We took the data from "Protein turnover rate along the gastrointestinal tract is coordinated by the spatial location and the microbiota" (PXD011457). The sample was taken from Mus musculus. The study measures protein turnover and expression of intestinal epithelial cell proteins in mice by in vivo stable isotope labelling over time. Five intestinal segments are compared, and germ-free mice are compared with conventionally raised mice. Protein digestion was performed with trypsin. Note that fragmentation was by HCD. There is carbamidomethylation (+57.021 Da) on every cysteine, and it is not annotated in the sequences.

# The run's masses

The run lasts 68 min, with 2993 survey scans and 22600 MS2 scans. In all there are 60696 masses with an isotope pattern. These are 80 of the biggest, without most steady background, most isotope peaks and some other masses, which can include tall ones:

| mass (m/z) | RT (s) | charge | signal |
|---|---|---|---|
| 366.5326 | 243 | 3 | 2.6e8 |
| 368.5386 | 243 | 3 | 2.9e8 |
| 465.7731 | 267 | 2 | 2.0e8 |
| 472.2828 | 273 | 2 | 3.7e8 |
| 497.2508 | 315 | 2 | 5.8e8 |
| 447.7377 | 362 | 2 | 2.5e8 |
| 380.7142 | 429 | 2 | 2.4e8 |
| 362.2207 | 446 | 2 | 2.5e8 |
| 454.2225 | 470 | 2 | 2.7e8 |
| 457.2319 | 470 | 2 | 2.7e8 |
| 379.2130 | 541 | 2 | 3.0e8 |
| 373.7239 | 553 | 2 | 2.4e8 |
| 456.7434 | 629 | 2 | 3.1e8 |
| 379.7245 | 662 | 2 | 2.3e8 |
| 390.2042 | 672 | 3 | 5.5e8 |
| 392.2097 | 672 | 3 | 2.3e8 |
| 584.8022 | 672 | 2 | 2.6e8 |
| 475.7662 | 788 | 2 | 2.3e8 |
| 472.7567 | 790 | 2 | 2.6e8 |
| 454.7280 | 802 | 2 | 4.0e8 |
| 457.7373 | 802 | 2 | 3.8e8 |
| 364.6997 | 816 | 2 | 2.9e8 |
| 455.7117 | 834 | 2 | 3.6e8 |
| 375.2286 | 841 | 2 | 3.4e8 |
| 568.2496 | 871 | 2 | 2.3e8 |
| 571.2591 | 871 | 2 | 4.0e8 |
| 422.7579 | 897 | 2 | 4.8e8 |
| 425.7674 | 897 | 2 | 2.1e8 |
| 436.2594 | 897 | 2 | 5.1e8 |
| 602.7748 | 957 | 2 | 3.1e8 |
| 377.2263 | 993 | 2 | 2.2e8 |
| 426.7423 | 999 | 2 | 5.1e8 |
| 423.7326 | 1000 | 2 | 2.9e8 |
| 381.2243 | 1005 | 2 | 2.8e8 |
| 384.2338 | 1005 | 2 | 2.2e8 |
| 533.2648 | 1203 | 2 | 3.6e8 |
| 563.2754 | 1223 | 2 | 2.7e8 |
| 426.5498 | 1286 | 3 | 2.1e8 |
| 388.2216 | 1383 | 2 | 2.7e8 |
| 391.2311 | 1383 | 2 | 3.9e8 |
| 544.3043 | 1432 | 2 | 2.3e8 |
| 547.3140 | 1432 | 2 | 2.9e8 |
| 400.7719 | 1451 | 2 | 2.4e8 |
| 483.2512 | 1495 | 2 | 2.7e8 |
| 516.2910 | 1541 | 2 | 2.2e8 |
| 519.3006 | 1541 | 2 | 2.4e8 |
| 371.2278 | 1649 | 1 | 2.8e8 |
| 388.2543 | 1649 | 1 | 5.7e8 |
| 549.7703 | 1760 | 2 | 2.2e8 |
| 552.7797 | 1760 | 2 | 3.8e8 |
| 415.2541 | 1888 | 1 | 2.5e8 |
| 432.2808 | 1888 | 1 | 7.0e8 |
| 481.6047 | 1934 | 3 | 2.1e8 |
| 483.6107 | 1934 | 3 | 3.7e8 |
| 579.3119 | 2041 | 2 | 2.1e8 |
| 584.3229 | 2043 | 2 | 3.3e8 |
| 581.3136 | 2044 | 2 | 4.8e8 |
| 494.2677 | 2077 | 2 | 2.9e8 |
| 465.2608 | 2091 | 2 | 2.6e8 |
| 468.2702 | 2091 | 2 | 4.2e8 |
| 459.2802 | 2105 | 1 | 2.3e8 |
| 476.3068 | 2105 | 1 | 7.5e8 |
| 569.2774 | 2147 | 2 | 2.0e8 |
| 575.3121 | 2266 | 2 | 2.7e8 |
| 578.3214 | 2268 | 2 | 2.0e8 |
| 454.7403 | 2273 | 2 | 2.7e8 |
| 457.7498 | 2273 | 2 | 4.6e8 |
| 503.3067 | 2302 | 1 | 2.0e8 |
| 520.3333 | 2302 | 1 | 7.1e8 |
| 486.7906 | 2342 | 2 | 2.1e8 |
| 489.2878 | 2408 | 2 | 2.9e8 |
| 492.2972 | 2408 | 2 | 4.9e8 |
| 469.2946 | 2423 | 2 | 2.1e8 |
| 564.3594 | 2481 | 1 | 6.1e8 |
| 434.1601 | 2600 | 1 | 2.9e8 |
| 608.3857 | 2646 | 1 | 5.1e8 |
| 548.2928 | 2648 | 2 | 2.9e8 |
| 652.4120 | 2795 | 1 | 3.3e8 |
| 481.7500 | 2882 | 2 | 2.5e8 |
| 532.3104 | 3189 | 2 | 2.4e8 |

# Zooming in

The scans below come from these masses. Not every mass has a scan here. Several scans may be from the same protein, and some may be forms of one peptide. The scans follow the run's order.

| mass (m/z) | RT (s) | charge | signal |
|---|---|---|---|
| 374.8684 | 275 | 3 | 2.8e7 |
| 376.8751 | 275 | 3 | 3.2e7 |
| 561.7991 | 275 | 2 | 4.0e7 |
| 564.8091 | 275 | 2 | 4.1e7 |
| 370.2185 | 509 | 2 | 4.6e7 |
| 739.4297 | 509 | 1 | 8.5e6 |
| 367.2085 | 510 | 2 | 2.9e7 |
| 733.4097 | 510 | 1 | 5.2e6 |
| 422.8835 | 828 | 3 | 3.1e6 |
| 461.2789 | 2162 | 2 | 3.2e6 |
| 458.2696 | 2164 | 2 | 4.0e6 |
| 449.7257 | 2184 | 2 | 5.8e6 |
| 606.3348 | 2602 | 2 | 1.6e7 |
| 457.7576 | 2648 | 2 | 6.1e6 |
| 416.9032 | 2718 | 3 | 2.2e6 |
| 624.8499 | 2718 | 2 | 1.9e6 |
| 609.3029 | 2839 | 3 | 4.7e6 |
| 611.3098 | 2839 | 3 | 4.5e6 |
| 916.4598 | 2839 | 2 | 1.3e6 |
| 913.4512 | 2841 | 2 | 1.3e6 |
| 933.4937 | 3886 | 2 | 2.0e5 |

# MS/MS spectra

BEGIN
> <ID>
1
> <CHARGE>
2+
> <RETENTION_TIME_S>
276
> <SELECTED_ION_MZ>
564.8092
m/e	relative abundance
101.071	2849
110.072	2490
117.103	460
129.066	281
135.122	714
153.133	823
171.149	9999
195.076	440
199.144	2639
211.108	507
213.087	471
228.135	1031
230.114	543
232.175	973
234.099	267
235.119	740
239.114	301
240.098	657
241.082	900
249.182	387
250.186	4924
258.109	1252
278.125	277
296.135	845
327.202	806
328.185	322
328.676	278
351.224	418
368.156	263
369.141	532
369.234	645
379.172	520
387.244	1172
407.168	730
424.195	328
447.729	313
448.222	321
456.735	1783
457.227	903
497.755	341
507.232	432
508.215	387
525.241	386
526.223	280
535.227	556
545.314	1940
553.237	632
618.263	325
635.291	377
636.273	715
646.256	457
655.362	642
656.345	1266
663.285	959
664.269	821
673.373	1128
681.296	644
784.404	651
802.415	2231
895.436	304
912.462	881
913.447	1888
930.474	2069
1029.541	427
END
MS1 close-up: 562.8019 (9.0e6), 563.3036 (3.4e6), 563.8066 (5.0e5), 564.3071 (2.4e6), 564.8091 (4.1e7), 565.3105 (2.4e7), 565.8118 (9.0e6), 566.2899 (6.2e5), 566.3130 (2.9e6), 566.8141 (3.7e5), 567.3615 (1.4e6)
Labelled peaks: 153.133: y1, 250.186: y2, 387.244: y3, 545.314: y5, 673.373: y6, 802.415: y7, 930.474: y8, 1029.541: y9, 199.144: b2, 327.202: b3, 135.122: y1-H2O, 232.175: y2-H2O, 369.234: y3-H2O, 655.362: y6-H2O, 656.345: y6-NH3, 328.185: y6-H2O^2, 328.676: y6-NH3^2, 784.404: y7-H2O, 912.462: y8-H2O, 913.447: y8-NH3, 456.735: y8-H2O^2, 457.227: y8-NH3^2, 171.149: a2, 228.135: internal VQ, 230.114: internal QE-CO, 235.119: internal HP, 239.114: internal TH, 240.098: internal QE-H2O, 258.109: internal QE, 278.125: internal GTH-H2O, 296.135: internal GTH, 424.195: internal QGTH, 101.071: immonium Q, 110.072: immonium H
Candidate sequences:
  VVQEQGTHPK[Label:13C(6)]	99%
Protein: Myosin-9 (Myh9, Q8VDD5)

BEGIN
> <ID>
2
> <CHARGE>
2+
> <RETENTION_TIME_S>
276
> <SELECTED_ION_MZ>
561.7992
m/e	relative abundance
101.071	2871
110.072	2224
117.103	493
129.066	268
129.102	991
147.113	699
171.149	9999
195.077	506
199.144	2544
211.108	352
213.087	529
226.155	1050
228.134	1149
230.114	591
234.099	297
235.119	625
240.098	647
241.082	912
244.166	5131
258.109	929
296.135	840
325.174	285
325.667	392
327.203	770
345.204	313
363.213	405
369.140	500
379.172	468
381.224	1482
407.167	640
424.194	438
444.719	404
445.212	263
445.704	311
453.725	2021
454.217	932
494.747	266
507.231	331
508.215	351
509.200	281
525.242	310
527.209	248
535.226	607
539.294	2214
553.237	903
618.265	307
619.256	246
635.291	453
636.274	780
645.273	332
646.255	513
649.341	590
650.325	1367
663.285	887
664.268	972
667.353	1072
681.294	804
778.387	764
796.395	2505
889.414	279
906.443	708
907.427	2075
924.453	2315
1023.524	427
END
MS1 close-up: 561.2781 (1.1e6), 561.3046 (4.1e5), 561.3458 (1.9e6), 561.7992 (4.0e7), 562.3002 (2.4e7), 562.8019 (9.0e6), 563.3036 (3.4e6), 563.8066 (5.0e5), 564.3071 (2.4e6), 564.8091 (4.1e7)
Against scan 1, the neutral mass is about 6.02 Da lighter. Shared peaks include scan 1's b2 and b3. Shifted by that mass: that scan's y1 to 147.113, y2 to 244.166, y3 to 381.224, y5 to 539.294, y6 to 667.353.
Labelled peaks: 147.113: y1, 244.166: y2, 381.224: y3, 539.294: y5, 667.353: y6, 796.395: y7, 924.453: y8, 1023.524: y9, 199.144: b2, 327.203: b3, 129.102: y1-H2O, 226.155: y2-H2O, 363.213: y3-H2O, 649.341: y6-H2O, 650.325: y6-NH3, 325.174: y6-H2O^2, 325.667: y6-NH3^2, 778.387: y7-H2O, 906.443: y8-H2O, 907.427: y8-NH3, 453.725: y8-H2O^2, 454.217: y8-NH3^2, 171.149: a2, 228.134: internal VQ, 230.114: internal QE-CO, 235.119: internal HP, 240.098: internal QE-H2O, 258.109: internal QE, 296.135: internal GTH, 424.194: internal QGTH, 101.071: immonium Q, 110.072: immonium H
Candidate sequences:
  VVQEQGTHPK	99%
Protein: Myosin-9 (Myh9, Q8VDD5)

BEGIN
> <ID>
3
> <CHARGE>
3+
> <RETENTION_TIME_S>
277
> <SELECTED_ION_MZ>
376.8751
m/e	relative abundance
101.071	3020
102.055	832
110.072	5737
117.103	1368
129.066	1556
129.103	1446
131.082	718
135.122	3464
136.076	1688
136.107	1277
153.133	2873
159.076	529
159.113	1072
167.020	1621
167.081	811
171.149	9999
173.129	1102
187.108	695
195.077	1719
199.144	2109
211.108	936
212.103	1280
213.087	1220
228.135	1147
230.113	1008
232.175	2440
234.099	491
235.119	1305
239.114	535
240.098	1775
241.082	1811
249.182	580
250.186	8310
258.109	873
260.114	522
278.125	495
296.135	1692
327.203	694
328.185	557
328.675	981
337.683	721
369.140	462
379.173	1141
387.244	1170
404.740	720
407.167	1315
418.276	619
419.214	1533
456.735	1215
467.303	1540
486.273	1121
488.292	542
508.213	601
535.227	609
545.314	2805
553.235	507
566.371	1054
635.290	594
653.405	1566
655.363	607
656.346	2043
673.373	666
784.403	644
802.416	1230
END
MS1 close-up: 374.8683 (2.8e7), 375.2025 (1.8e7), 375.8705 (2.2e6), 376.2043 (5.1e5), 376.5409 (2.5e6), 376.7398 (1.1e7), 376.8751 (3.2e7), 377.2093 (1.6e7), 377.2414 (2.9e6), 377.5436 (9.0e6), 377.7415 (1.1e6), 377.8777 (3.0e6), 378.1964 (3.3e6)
Same neutral mass as scan 1, in a different charge state and at about the same time. Shared peaks include that scan's b2, b3, y1, y2, y3, y5, y6 and y7.
Labelled peaks: 153.133: y1, 250.186: y2, 387.244: y3, 488.292: y4, 545.314: y5, 673.373: y6, 802.416: y7, 199.144: b2, 327.203: b3, 135.122: y1-H2O, 136.107: y1-NH3, 232.175: y2-H2O, 655.363: y6-H2O, 656.346: y6-NH3, 328.185: y6-H2O^2, 328.675: y6-NH3^2, 784.403: y7-H2O, 456.735: y8-H2O^2, 171.149: a2, 131.082: internal GT-CO, 159.076: internal GT, 228.135: internal VQ, 230.113: internal QE-CO, 235.119: internal HP, 239.114: internal TH, 240.098: internal QE-H2O, 258.109: internal QE, 278.125: internal GTH-H2O, 296.135: internal GTH, 101.071: immonium Q, 102.055: immonium E, 110.072: immonium H
Candidate sequences:
  VVQEQGTHPK[Label:13C(6)]	99%
Protein: Myosin-9 (Myh9, Q8VDD5)

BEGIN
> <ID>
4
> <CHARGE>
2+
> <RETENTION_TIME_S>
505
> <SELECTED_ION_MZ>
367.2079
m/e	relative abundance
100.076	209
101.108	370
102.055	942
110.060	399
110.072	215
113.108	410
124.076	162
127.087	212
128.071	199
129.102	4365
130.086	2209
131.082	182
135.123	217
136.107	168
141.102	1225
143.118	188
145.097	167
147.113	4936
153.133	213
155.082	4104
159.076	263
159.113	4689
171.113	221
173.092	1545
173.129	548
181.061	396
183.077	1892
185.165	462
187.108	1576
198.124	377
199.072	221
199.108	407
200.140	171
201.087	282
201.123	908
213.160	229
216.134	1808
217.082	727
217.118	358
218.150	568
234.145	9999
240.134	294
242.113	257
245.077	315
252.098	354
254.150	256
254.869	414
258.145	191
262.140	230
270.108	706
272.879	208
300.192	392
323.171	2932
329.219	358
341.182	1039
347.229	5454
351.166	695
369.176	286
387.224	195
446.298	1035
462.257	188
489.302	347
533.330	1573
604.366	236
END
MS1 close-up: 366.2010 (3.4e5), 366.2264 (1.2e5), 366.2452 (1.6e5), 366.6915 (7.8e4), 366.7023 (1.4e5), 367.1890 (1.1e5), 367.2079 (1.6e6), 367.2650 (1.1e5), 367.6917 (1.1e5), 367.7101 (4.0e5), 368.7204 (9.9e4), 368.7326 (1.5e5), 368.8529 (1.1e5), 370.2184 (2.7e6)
Labelled peaks: 147.113: y1, 234.145: y2, 347.229: y3, 446.298: y4, 533.330: y5, 604.366: y6, 201.087: b2, 129.102: y1-H2O, 130.086: y1-NH3, 216.134: y2-H2O, 217.118: y2-NH3, 329.219: y3-H2O, 183.077: b2-H2O, 270.108: b3-H2O, 369.176: b4-H2O, 102.055: a1, 173.092: a2, 131.082: internal AS-CO, 159.076: internal AS, 159.113: internal SV-CO, 173.129: internal IS-CO, 185.165: internal VI-CO, 187.108: internal SV, 201.123: internal IS, 213.160: internal VI, 240.134: internal ASV-H2O, 258.145: internal ASV, 300.192: internal SVI, 387.224: internal SVIS, 101.108: immonium K
Candidate sequences:
  EASVISK	99%
Protein: Regenerating islet-derived protein 4 (Reg4, Q9D8G5)

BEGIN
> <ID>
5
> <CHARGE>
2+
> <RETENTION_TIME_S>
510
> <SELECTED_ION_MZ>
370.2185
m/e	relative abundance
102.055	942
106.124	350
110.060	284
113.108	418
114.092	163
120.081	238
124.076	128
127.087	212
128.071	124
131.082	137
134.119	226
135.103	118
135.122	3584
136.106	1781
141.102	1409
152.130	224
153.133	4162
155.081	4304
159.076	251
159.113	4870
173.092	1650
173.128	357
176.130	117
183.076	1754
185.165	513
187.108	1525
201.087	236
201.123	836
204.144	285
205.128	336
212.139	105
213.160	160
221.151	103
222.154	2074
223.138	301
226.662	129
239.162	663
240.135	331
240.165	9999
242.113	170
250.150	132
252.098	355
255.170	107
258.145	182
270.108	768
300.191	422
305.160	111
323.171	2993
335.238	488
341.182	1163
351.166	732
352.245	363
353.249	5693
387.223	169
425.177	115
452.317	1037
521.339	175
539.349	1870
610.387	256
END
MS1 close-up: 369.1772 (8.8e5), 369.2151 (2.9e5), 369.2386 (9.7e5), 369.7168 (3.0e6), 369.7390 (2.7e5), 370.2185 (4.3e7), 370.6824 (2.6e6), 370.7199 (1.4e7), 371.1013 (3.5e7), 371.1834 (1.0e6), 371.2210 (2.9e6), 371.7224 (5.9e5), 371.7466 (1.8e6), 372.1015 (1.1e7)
Against scan 4, this peptide measures about 6.02 Da heavier. Shared peaks include scan 4's b2. Shifted by that mass: scan 4's y1 to 153.133, y2 to 240.165, y3 to 353.249, y4 to 452.317, y5 to 539.349.
Labelled peaks: 153.133: y1, 240.165: y2, 353.249: y3, 452.317: y4, 226.662: y4^2, 539.349: y5, 610.387: y6, 201.087: b2, 135.122: y1-H2O, 136.106: y1-NH3, 222.154: y2-H2O, 223.138: y2-NH3, 335.238: y3-H2O, 521.339: y5-H2O, 183.076: b2-H2O, 270.108: b3-H2O, 102.055: a1, 173.092: a2, 131.082: internal AS-CO, 159.076: internal AS, 159.113: internal SV-CO, 173.128: internal IS-CO, 185.165: internal VI-CO, 187.108: internal SV, 201.123: internal IS, 213.160: internal VI, 240.135: internal ASV-H2O, 258.145: internal ASV, 300.191: internal SVI, 387.223: internal SVIS
Candidate sequences:
  EASVISK[Label:13C(6)]	99%
Protein: Regenerating islet-derived protein 4 (Reg4, Q9D8G5)

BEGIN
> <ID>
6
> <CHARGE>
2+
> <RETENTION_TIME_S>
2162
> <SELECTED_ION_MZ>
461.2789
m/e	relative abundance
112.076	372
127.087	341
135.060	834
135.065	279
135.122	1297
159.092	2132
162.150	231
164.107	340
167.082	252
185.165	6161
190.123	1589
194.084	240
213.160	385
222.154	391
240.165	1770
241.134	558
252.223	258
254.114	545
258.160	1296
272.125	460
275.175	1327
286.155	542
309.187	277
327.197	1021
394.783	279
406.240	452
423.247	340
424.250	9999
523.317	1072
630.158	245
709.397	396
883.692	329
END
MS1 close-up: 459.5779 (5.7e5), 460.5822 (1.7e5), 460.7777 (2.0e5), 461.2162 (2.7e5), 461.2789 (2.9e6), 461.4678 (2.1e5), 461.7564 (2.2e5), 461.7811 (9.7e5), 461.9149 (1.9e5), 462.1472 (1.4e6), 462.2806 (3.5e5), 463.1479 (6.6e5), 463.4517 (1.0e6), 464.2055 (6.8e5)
Labelled peaks: 240.165: y2, 327.197: y3, 424.250: y4, 523.317: y5, 709.397: y6, 213.160: b2, 135.122: y1-H2O, 222.154: y2-H2O, 309.187: y3-H2O, 406.240: y4-H2O, 185.165: a2, 254.114: internal PSS-H2O, 258.160: internal VW-CO, 272.125: internal PSS, 286.155: internal VW, 159.092: immonium W
Candidate sequences:
  LVWVPSSK[Label:13C(6)]	99%
Protein: Myosin-9 (Myh9, Q8VDD5)

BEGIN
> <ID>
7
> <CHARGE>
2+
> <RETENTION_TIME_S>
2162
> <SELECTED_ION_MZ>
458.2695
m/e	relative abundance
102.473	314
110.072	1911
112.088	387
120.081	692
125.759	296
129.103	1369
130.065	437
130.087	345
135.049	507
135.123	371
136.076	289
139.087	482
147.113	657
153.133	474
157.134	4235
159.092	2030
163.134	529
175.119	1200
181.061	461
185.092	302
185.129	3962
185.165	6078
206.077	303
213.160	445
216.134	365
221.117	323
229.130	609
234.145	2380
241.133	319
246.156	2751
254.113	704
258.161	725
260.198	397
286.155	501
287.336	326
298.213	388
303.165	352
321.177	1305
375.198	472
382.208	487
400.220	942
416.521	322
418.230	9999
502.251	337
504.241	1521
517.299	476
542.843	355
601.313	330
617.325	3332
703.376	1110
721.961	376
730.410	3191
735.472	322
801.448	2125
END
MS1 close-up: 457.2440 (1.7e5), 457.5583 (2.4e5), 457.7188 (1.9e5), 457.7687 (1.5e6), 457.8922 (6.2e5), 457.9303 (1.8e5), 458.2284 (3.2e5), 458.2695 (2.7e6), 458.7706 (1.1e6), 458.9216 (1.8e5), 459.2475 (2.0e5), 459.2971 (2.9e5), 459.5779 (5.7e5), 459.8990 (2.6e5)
Against scan 6, this peptide measures about 6.02 Da lighter. The peaks in common include that scan's b2. Shifted by that mass: that scan's y2 to 234.145, y3 to 321.177, y4 to 418.230, y5 to 517.299, y6 to 703.376.
Labelled peaks: 147.113: y1, 234.145: y2, 321.177: y3, 418.230: y4, 517.299: y5, 703.376: y6, 213.160: b2, 129.103: y1-H2O, 130.087: y1-NH3, 216.134: y2-H2O, 303.165: y3-H2O, 400.220: y4-H2O, 185.165: a2, 185.092: internal PS, 258.161: internal VW-CO, 286.155: internal VW, 159.092: immonium W
Candidate sequences:
  LVWVPSSK	99%
Protein: Myosin-9 (Myh9, Q8VDD5)

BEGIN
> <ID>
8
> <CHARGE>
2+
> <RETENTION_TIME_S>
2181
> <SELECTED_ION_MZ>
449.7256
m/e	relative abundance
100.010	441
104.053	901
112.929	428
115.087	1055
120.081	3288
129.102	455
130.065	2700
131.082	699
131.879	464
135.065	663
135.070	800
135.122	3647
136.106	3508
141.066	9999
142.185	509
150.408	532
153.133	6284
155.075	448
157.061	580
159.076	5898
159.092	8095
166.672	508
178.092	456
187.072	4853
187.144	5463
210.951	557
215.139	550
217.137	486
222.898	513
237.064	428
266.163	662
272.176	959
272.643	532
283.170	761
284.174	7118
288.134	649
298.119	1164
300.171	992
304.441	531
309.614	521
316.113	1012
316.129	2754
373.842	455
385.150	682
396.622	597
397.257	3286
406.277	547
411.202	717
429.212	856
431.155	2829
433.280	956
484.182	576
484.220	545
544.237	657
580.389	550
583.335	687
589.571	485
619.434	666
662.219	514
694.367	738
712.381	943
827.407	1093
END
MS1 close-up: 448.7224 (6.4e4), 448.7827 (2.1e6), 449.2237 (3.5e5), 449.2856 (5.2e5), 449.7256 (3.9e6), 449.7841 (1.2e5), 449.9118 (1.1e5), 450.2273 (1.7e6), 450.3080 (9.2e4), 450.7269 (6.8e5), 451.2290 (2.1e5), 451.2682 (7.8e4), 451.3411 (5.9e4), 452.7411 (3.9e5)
Labelled peaks: 153.133: y1, 284.174: y2, 397.257: y3, 583.335: y4, 712.381: y5, 827.407: y6, 187.072: b2, 316.113: b3, 135.122: y1-H2O, 136.106: y1-NH3, 266.163: y2-H2O, 694.367: y5-H2O, 484.182: b4-H2O, 159.076: a2, 272.176: internal WL-CO, 288.134: internal EW-CO, 298.119: internal EW-H2O, 300.171: internal WL, 316.129: internal EW, 411.202: internal EWL-H2O, 429.212: internal EWL, 431.155: internal DEW, 544.237: internal DEWL, 104.053: immonium M, 159.092: immonium W
Candidate sequences:
  ADEWLMK[Label:13C(6)]	99%
Protein: Myosin-9 (Myh9, Q8VDD5) (or a close relative)

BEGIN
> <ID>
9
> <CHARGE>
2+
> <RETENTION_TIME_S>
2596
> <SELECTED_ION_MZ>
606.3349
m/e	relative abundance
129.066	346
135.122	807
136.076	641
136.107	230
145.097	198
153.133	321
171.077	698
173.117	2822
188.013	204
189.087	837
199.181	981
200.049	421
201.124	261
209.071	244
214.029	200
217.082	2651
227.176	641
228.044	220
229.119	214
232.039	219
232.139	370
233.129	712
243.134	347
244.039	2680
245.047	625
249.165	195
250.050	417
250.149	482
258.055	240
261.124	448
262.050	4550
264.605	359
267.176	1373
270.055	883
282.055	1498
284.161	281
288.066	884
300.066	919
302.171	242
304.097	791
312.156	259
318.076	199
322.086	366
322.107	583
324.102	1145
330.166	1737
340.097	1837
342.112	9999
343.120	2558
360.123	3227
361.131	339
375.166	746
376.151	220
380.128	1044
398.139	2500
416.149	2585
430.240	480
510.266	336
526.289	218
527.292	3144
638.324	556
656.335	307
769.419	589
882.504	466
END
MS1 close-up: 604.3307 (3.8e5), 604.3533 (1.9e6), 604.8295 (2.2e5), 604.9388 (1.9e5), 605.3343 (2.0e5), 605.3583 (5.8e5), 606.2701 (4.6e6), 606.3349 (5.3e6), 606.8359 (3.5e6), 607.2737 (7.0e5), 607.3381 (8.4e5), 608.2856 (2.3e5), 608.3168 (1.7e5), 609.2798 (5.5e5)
Labelled peaks: 153.133: y1, 267.176: y2, 430.240: y3, 527.292: y4, 656.335: y5, 769.419: y6, 882.504: y7, 217.082: b2, 330.166: b3, 135.122: y1-H2O, 136.107: y1-NH3, 249.165: y2-H2O, 250.149: y2-NH3, 510.266: y4-NH3, 638.324: y5-H2O, 312.156: b3-H2O, 189.087: a2, 302.171: a3, 375.166: internal PYN, 136.076: immonium Y
Candidate sequences:
  TDLLLEPYNK[Label:13C(6)]	99%
Protein: Myosin-9 (Myh9, Q8VDD5)

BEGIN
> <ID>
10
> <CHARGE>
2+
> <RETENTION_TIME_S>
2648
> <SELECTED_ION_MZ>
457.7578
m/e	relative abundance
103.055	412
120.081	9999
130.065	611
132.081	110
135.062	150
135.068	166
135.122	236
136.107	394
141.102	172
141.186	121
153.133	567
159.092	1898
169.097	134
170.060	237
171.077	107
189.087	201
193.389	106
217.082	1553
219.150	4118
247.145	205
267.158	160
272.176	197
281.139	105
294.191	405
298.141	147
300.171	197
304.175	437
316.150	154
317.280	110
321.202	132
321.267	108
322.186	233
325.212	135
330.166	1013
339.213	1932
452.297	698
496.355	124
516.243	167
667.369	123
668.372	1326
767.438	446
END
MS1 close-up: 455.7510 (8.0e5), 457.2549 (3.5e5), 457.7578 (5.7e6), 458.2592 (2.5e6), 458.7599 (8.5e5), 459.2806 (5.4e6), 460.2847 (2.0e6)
Labelled peaks: 153.133: y1, 339.213: y2, 452.297: y3, 668.372: y5, 767.438: y6, 247.145: b2, 135.122: y1-H2O, 136.107: y1-NH3, 321.202: y2-H2O, 322.186: y2-NH3, 219.150: a2, 189.087: internal SE-CO, 217.082: internal SE, 272.176: internal LW-CO, 298.141: internal VSE-H2O, 300.171: internal LW, 316.150: internal VSE, 330.166: internal SEL, 516.243: internal SELW, 120.081: immonium F, 159.092: immonium W
Candidate sequences:
  FVSELWK[Label:13C(6)]	99%
Protein: Myosin-9 (Myh9, Q8VDD5)

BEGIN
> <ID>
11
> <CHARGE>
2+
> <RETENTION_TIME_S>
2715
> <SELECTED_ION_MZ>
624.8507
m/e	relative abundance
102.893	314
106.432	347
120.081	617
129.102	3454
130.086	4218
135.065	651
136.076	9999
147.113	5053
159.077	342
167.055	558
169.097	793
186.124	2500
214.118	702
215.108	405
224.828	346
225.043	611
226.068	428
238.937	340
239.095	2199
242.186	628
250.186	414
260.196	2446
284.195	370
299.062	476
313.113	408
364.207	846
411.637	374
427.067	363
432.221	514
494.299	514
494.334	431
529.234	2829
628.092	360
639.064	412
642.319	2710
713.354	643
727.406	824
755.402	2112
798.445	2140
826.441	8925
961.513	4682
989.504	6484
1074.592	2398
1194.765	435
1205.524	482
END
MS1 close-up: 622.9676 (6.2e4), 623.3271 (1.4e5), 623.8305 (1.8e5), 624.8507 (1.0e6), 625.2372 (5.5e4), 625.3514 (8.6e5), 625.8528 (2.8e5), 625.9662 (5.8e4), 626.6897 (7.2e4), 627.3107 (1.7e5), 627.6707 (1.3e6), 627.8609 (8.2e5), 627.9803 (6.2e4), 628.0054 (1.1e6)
Labelled peaks: 147.113: y1, 260.196: y2, 494.299: y4, 529.234: b5, 642.319: b6, 755.402: b7, 826.441: b8, 989.504: b9, 129.102: y1-H2O, 130.086: y1-NH3, 242.186: y2-H2O, 159.077: a2, 727.406: a7, 798.445: a8, 961.513: a9, 136.076: immonium Y
Candidate sequences:
  GERADLIAYLK	99%
Protein: Cytochrome c, somatic (Cycs, P62897)

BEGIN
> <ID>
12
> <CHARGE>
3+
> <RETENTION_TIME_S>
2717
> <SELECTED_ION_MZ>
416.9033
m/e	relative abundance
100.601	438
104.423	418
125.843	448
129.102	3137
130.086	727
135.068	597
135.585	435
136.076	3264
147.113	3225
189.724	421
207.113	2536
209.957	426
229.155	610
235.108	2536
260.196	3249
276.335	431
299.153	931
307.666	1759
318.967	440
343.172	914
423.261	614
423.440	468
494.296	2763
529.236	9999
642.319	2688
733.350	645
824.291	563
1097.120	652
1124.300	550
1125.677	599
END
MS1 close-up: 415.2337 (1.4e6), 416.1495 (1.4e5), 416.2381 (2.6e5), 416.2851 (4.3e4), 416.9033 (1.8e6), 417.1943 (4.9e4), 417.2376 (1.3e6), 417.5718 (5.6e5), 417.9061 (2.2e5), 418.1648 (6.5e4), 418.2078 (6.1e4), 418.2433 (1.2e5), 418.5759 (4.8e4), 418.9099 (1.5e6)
Same neutral mass as scan 11, at another charge and at about the same time. Shared peaks include scan 11's b5, b6, y1, y2 and y4.
Labelled peaks: 147.113: y1, 260.196: y2, 423.261: y3, 494.296: y4, 343.172: b3, 529.236: b5, 642.319: b6, 129.102: y1-H2O, 130.086: y1-NH3, 207.113: internal AY-CO, 235.108: internal AY, 136.076: immonium Y
Candidate sequences:
  GERADLIAYLK	99%
Protein: Cytochrome c, somatic (Cycs, P62897)

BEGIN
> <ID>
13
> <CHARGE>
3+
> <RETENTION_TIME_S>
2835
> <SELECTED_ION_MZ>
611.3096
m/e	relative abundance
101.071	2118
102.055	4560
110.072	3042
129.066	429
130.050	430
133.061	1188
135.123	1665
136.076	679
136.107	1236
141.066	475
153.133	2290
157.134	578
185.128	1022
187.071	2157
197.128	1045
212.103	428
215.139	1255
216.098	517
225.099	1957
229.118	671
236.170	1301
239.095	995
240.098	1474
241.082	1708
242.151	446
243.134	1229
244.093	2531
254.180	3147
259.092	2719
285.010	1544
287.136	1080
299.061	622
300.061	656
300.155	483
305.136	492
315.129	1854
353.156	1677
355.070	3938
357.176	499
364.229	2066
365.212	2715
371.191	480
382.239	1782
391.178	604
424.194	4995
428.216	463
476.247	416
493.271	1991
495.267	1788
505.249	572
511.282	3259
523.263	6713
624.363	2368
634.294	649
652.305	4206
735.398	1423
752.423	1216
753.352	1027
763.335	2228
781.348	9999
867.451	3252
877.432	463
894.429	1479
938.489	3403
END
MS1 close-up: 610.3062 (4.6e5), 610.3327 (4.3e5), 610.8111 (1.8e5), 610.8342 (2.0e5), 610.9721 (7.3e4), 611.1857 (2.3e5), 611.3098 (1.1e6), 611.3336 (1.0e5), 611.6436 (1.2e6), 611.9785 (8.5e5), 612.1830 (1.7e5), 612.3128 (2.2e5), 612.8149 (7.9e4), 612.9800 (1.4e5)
Labelled peaks: 153.133: y1, 254.180: y2, 382.239: y3, 511.282: y4, 624.363: y5, 752.423: y6, 867.451: y7, 938.489: y8, 225.099: b2, 353.156: b3, 424.194: b4, 523.263: b5, 652.305: b6, 781.348: b7, 391.178: b7^2, 894.429: b8, 135.123: y1-H2O, 136.107: y1-NH3, 236.170: y2-H2O, 364.229: y3-H2O, 365.212: y3-NH3, 493.271: y4-H2O, 735.398: y6-NH3, 505.249: b5-H2O, 634.294: b6-H2O, 763.335: b7-H2O, 495.267: a5, 753.352: a7, 157.134: internal LA-CO, 185.128: internal LA, 187.071: internal AD, 215.139: internal EL-CO, 216.098: internal SQ, 229.118: internal VE, 241.082: internal EE-H2O, 242.151: internal QL, 243.134: internal EL, 244.093: internal DQ, 259.092: internal EE, 287.136: internal SQA, 300.155: internal AVE, 315.129: internal ADQ, 357.176: internal DQL, 371.191: internal QLE, 428.216: internal QAVE, 101.071: immonium Q, 102.055: immonium E, 110.072: immonium H
Candidate sequences:
  HSQAVEELADQLEQTK[Label:13C(6)]	99%
Protein: Myosin-9 (Myh9, Q8VDD5)

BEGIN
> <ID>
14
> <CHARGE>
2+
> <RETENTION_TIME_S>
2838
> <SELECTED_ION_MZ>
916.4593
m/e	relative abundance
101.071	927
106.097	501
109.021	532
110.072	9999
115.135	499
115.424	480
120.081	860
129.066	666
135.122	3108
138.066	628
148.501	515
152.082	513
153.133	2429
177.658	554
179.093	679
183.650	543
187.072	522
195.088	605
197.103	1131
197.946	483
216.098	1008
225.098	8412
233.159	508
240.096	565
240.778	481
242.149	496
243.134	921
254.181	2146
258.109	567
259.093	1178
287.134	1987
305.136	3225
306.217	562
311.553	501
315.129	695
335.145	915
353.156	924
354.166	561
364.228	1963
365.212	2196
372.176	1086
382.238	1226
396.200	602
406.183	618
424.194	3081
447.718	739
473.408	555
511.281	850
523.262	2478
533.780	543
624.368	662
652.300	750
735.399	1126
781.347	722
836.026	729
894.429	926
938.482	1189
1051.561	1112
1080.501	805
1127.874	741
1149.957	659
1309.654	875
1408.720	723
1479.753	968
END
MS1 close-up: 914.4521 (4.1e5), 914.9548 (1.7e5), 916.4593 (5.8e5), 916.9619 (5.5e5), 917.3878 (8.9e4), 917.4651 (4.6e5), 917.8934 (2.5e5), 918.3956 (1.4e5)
Same neutral mass as scan 13, at another charge and at about the same time. Shared peaks include scan 13's b7, b8, y1, y2, y3, y4, y5 and y8.
Labelled peaks: 153.133: y1, 254.181: y2, 382.238: y3, 511.281: y4, 624.368: y5, 938.482: y8, 1051.561: y9, 1309.654: y11, 1408.720: y12, 1479.753: y13, 225.098: b2, 353.156: b3, 424.194: b4, 523.262: b5, 652.300: b6, 781.347: b7, 894.429: b8, 447.718: b8^2, 1080.501: b10, 135.122: y1-H2O, 364.228: y3-H2O, 365.212: y3-NH3, 735.399: y6-NH3, 335.145: b3-H2O, 406.183: b4-H2O, 197.103: a2, 396.200: a4, 187.072: internal AD, 216.098: internal SQ, 240.096: internal EQ-H2O, 242.149: internal QL, 243.134: internal EL, 258.109: internal EQ, 259.093: internal EE, 287.134: internal SQA, 315.129: internal ADQ, 354.166: internal EEL-H2O, 372.176: internal EEL, 101.071: immonium Q, 110.072: immonium H
Candidate sequences:
  HSQAVEELADQLEQTK[Label:13C(6)]	99%
Protein: Myosin-9 (Myh9, Q8VDD5)

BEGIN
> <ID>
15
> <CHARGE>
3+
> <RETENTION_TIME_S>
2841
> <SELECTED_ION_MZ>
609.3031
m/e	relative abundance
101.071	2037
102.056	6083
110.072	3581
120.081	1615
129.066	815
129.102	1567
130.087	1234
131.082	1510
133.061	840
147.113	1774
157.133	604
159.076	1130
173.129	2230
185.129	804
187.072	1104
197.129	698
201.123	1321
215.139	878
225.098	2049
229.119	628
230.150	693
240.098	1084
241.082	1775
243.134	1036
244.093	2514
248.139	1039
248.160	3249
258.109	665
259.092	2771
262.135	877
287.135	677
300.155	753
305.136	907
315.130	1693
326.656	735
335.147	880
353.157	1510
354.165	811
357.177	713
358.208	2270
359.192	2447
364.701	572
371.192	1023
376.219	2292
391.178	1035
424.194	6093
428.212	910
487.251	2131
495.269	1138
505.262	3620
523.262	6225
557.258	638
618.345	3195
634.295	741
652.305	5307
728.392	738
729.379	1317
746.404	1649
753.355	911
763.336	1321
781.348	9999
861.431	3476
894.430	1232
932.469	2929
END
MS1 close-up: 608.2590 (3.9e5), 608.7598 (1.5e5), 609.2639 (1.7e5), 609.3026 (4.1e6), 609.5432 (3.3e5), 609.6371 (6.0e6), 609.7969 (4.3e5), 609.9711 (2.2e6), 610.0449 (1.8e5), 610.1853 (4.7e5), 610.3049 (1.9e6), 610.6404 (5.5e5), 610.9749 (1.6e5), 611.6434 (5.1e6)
Relative to scan 14, the neutral mass is about 6.02 Da lighter. Shared peaks include that scan's b2, b3, b4, b5, b6, b7 and b8. Shifted by that mass: that scan's y1 to 147.113, y2 to 248.160, y3 to 376.219, y4 to 505.262, y5 to 618.345.
Labelled peaks: 147.113: y1, 248.160: y2, 376.219: y3, 505.262: y4, 618.345: y5, 746.404: y6, 861.431: y7, 932.469: y8, 225.098: b2, 353.157: b3, 424.194: b4, 523.262: b5, 262.135: b5^2, 652.305: b6, 326.656: b6^2, 781.348: b7, 391.178: b7^2, 894.430: b8, 129.102: y1-H2O, 130.087: y1-NH3, 230.150: y2-H2O, 358.208: y3-H2O, 359.192: y3-NH3, 487.251: y4-H2O, 728.392: y6-H2O, 729.379: y6-NH3, 364.701: y6-H2O^2, 335.147: b3-H2O, 634.295: b6-H2O, 763.336: b7-H2O, 495.269: a5, 753.355: a7, 157.133: internal LA-CO, 159.076: internal AD-CO, 185.129: internal LA, 187.072: internal AD, 201.123: internal VE-CO, 215.139: internal EL-CO, 229.119: internal VE, 240.098: internal EQ-H2O, 241.082: internal EE-H2O, 243.134: internal EL, 244.093: internal DQ, 258.109: internal EQ, 259.092: internal EE, 287.135: internal SQA, 300.155: internal AVE, 315.130: internal ADQ, 357.177: internal DQL, 371.192: internal QLE, 428.212: internal QAVE, 101.071: immonium Q, 102.056: immonium E, 110.072: immonium H
Candidate sequences:
  HSQAVEELADQLEQTK	99%
Protein: Myosin-9 (Myh9, Q8VDD5)

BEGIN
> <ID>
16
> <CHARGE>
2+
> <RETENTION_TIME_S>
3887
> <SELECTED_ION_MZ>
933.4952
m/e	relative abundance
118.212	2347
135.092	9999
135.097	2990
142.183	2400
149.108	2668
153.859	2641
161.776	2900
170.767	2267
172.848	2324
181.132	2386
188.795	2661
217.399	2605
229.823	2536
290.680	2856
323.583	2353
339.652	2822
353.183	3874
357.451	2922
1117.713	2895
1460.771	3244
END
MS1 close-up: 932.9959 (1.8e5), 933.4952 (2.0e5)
Labelled peaks: none made
Candidate sequences: unknown

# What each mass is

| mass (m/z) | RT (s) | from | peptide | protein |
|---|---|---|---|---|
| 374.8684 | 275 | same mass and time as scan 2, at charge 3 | VVQEQGTHPK | Myh9 |
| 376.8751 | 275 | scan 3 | VVQEQGTHPK[Label:13C(6)] | Myh9 |
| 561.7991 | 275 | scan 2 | VVQEQGTHPK | Myh9 |
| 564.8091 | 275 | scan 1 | VVQEQGTHPK[Label:13C(6)] | Myh9 |
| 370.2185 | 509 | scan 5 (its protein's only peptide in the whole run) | EASVISK[Label:13C(6)] | Reg4 (rests on one peptide) |
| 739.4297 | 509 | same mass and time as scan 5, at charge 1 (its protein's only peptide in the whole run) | EASVISK[Label:13C(6)] | Reg4 (rests on one peptide) |
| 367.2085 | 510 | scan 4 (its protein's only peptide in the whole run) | EASVISK | Reg4 (rests on one peptide) |
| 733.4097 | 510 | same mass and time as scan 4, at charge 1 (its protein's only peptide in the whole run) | EASVISK | Reg4 (rests on one peptide) |
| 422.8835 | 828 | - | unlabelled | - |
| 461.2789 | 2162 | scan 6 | LVWVPSSK[Label:13C(6)] | Myh9 |
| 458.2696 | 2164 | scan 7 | LVWVPSSK | Myh9 |
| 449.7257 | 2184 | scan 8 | ADEWLMK[Label:13C(6)] | Myh9 (or a close relative) |
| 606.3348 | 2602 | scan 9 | TDLLLEPYNK[Label:13C(6)] | Myh9 |
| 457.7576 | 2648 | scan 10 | FVSELWK[Label:13C(6)] | Myh9 |
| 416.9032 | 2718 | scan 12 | GERADLIAYLK | Cycs |
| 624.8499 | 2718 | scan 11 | GERADLIAYLK | Cycs |
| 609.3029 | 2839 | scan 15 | HSQAVEELADQLEQTK | Myh9 |
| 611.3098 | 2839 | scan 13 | HSQAVEELADQLEQTK[Label:13C(6)] | Myh9 |
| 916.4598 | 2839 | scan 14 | HSQAVEELADQLEQTK[Label:13C(6)] | Myh9 |
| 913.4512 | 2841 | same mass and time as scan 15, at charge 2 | HSQAVEELADQLEQTK | Myh9 |
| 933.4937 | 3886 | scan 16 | unlabelled | - |

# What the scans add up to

- Scans 1, 2, 3, 6, 7, 8, 9, 10, 13, 14 and 15: 6 peptides of Myosin-9 (Myh9, Q8VDD5). These scans cover residues 31-38, 290-299, 546-555, 581-587, 607-613 and 1194-1209 of its 1960 residues. 1 of the peptides could also come from a close relative.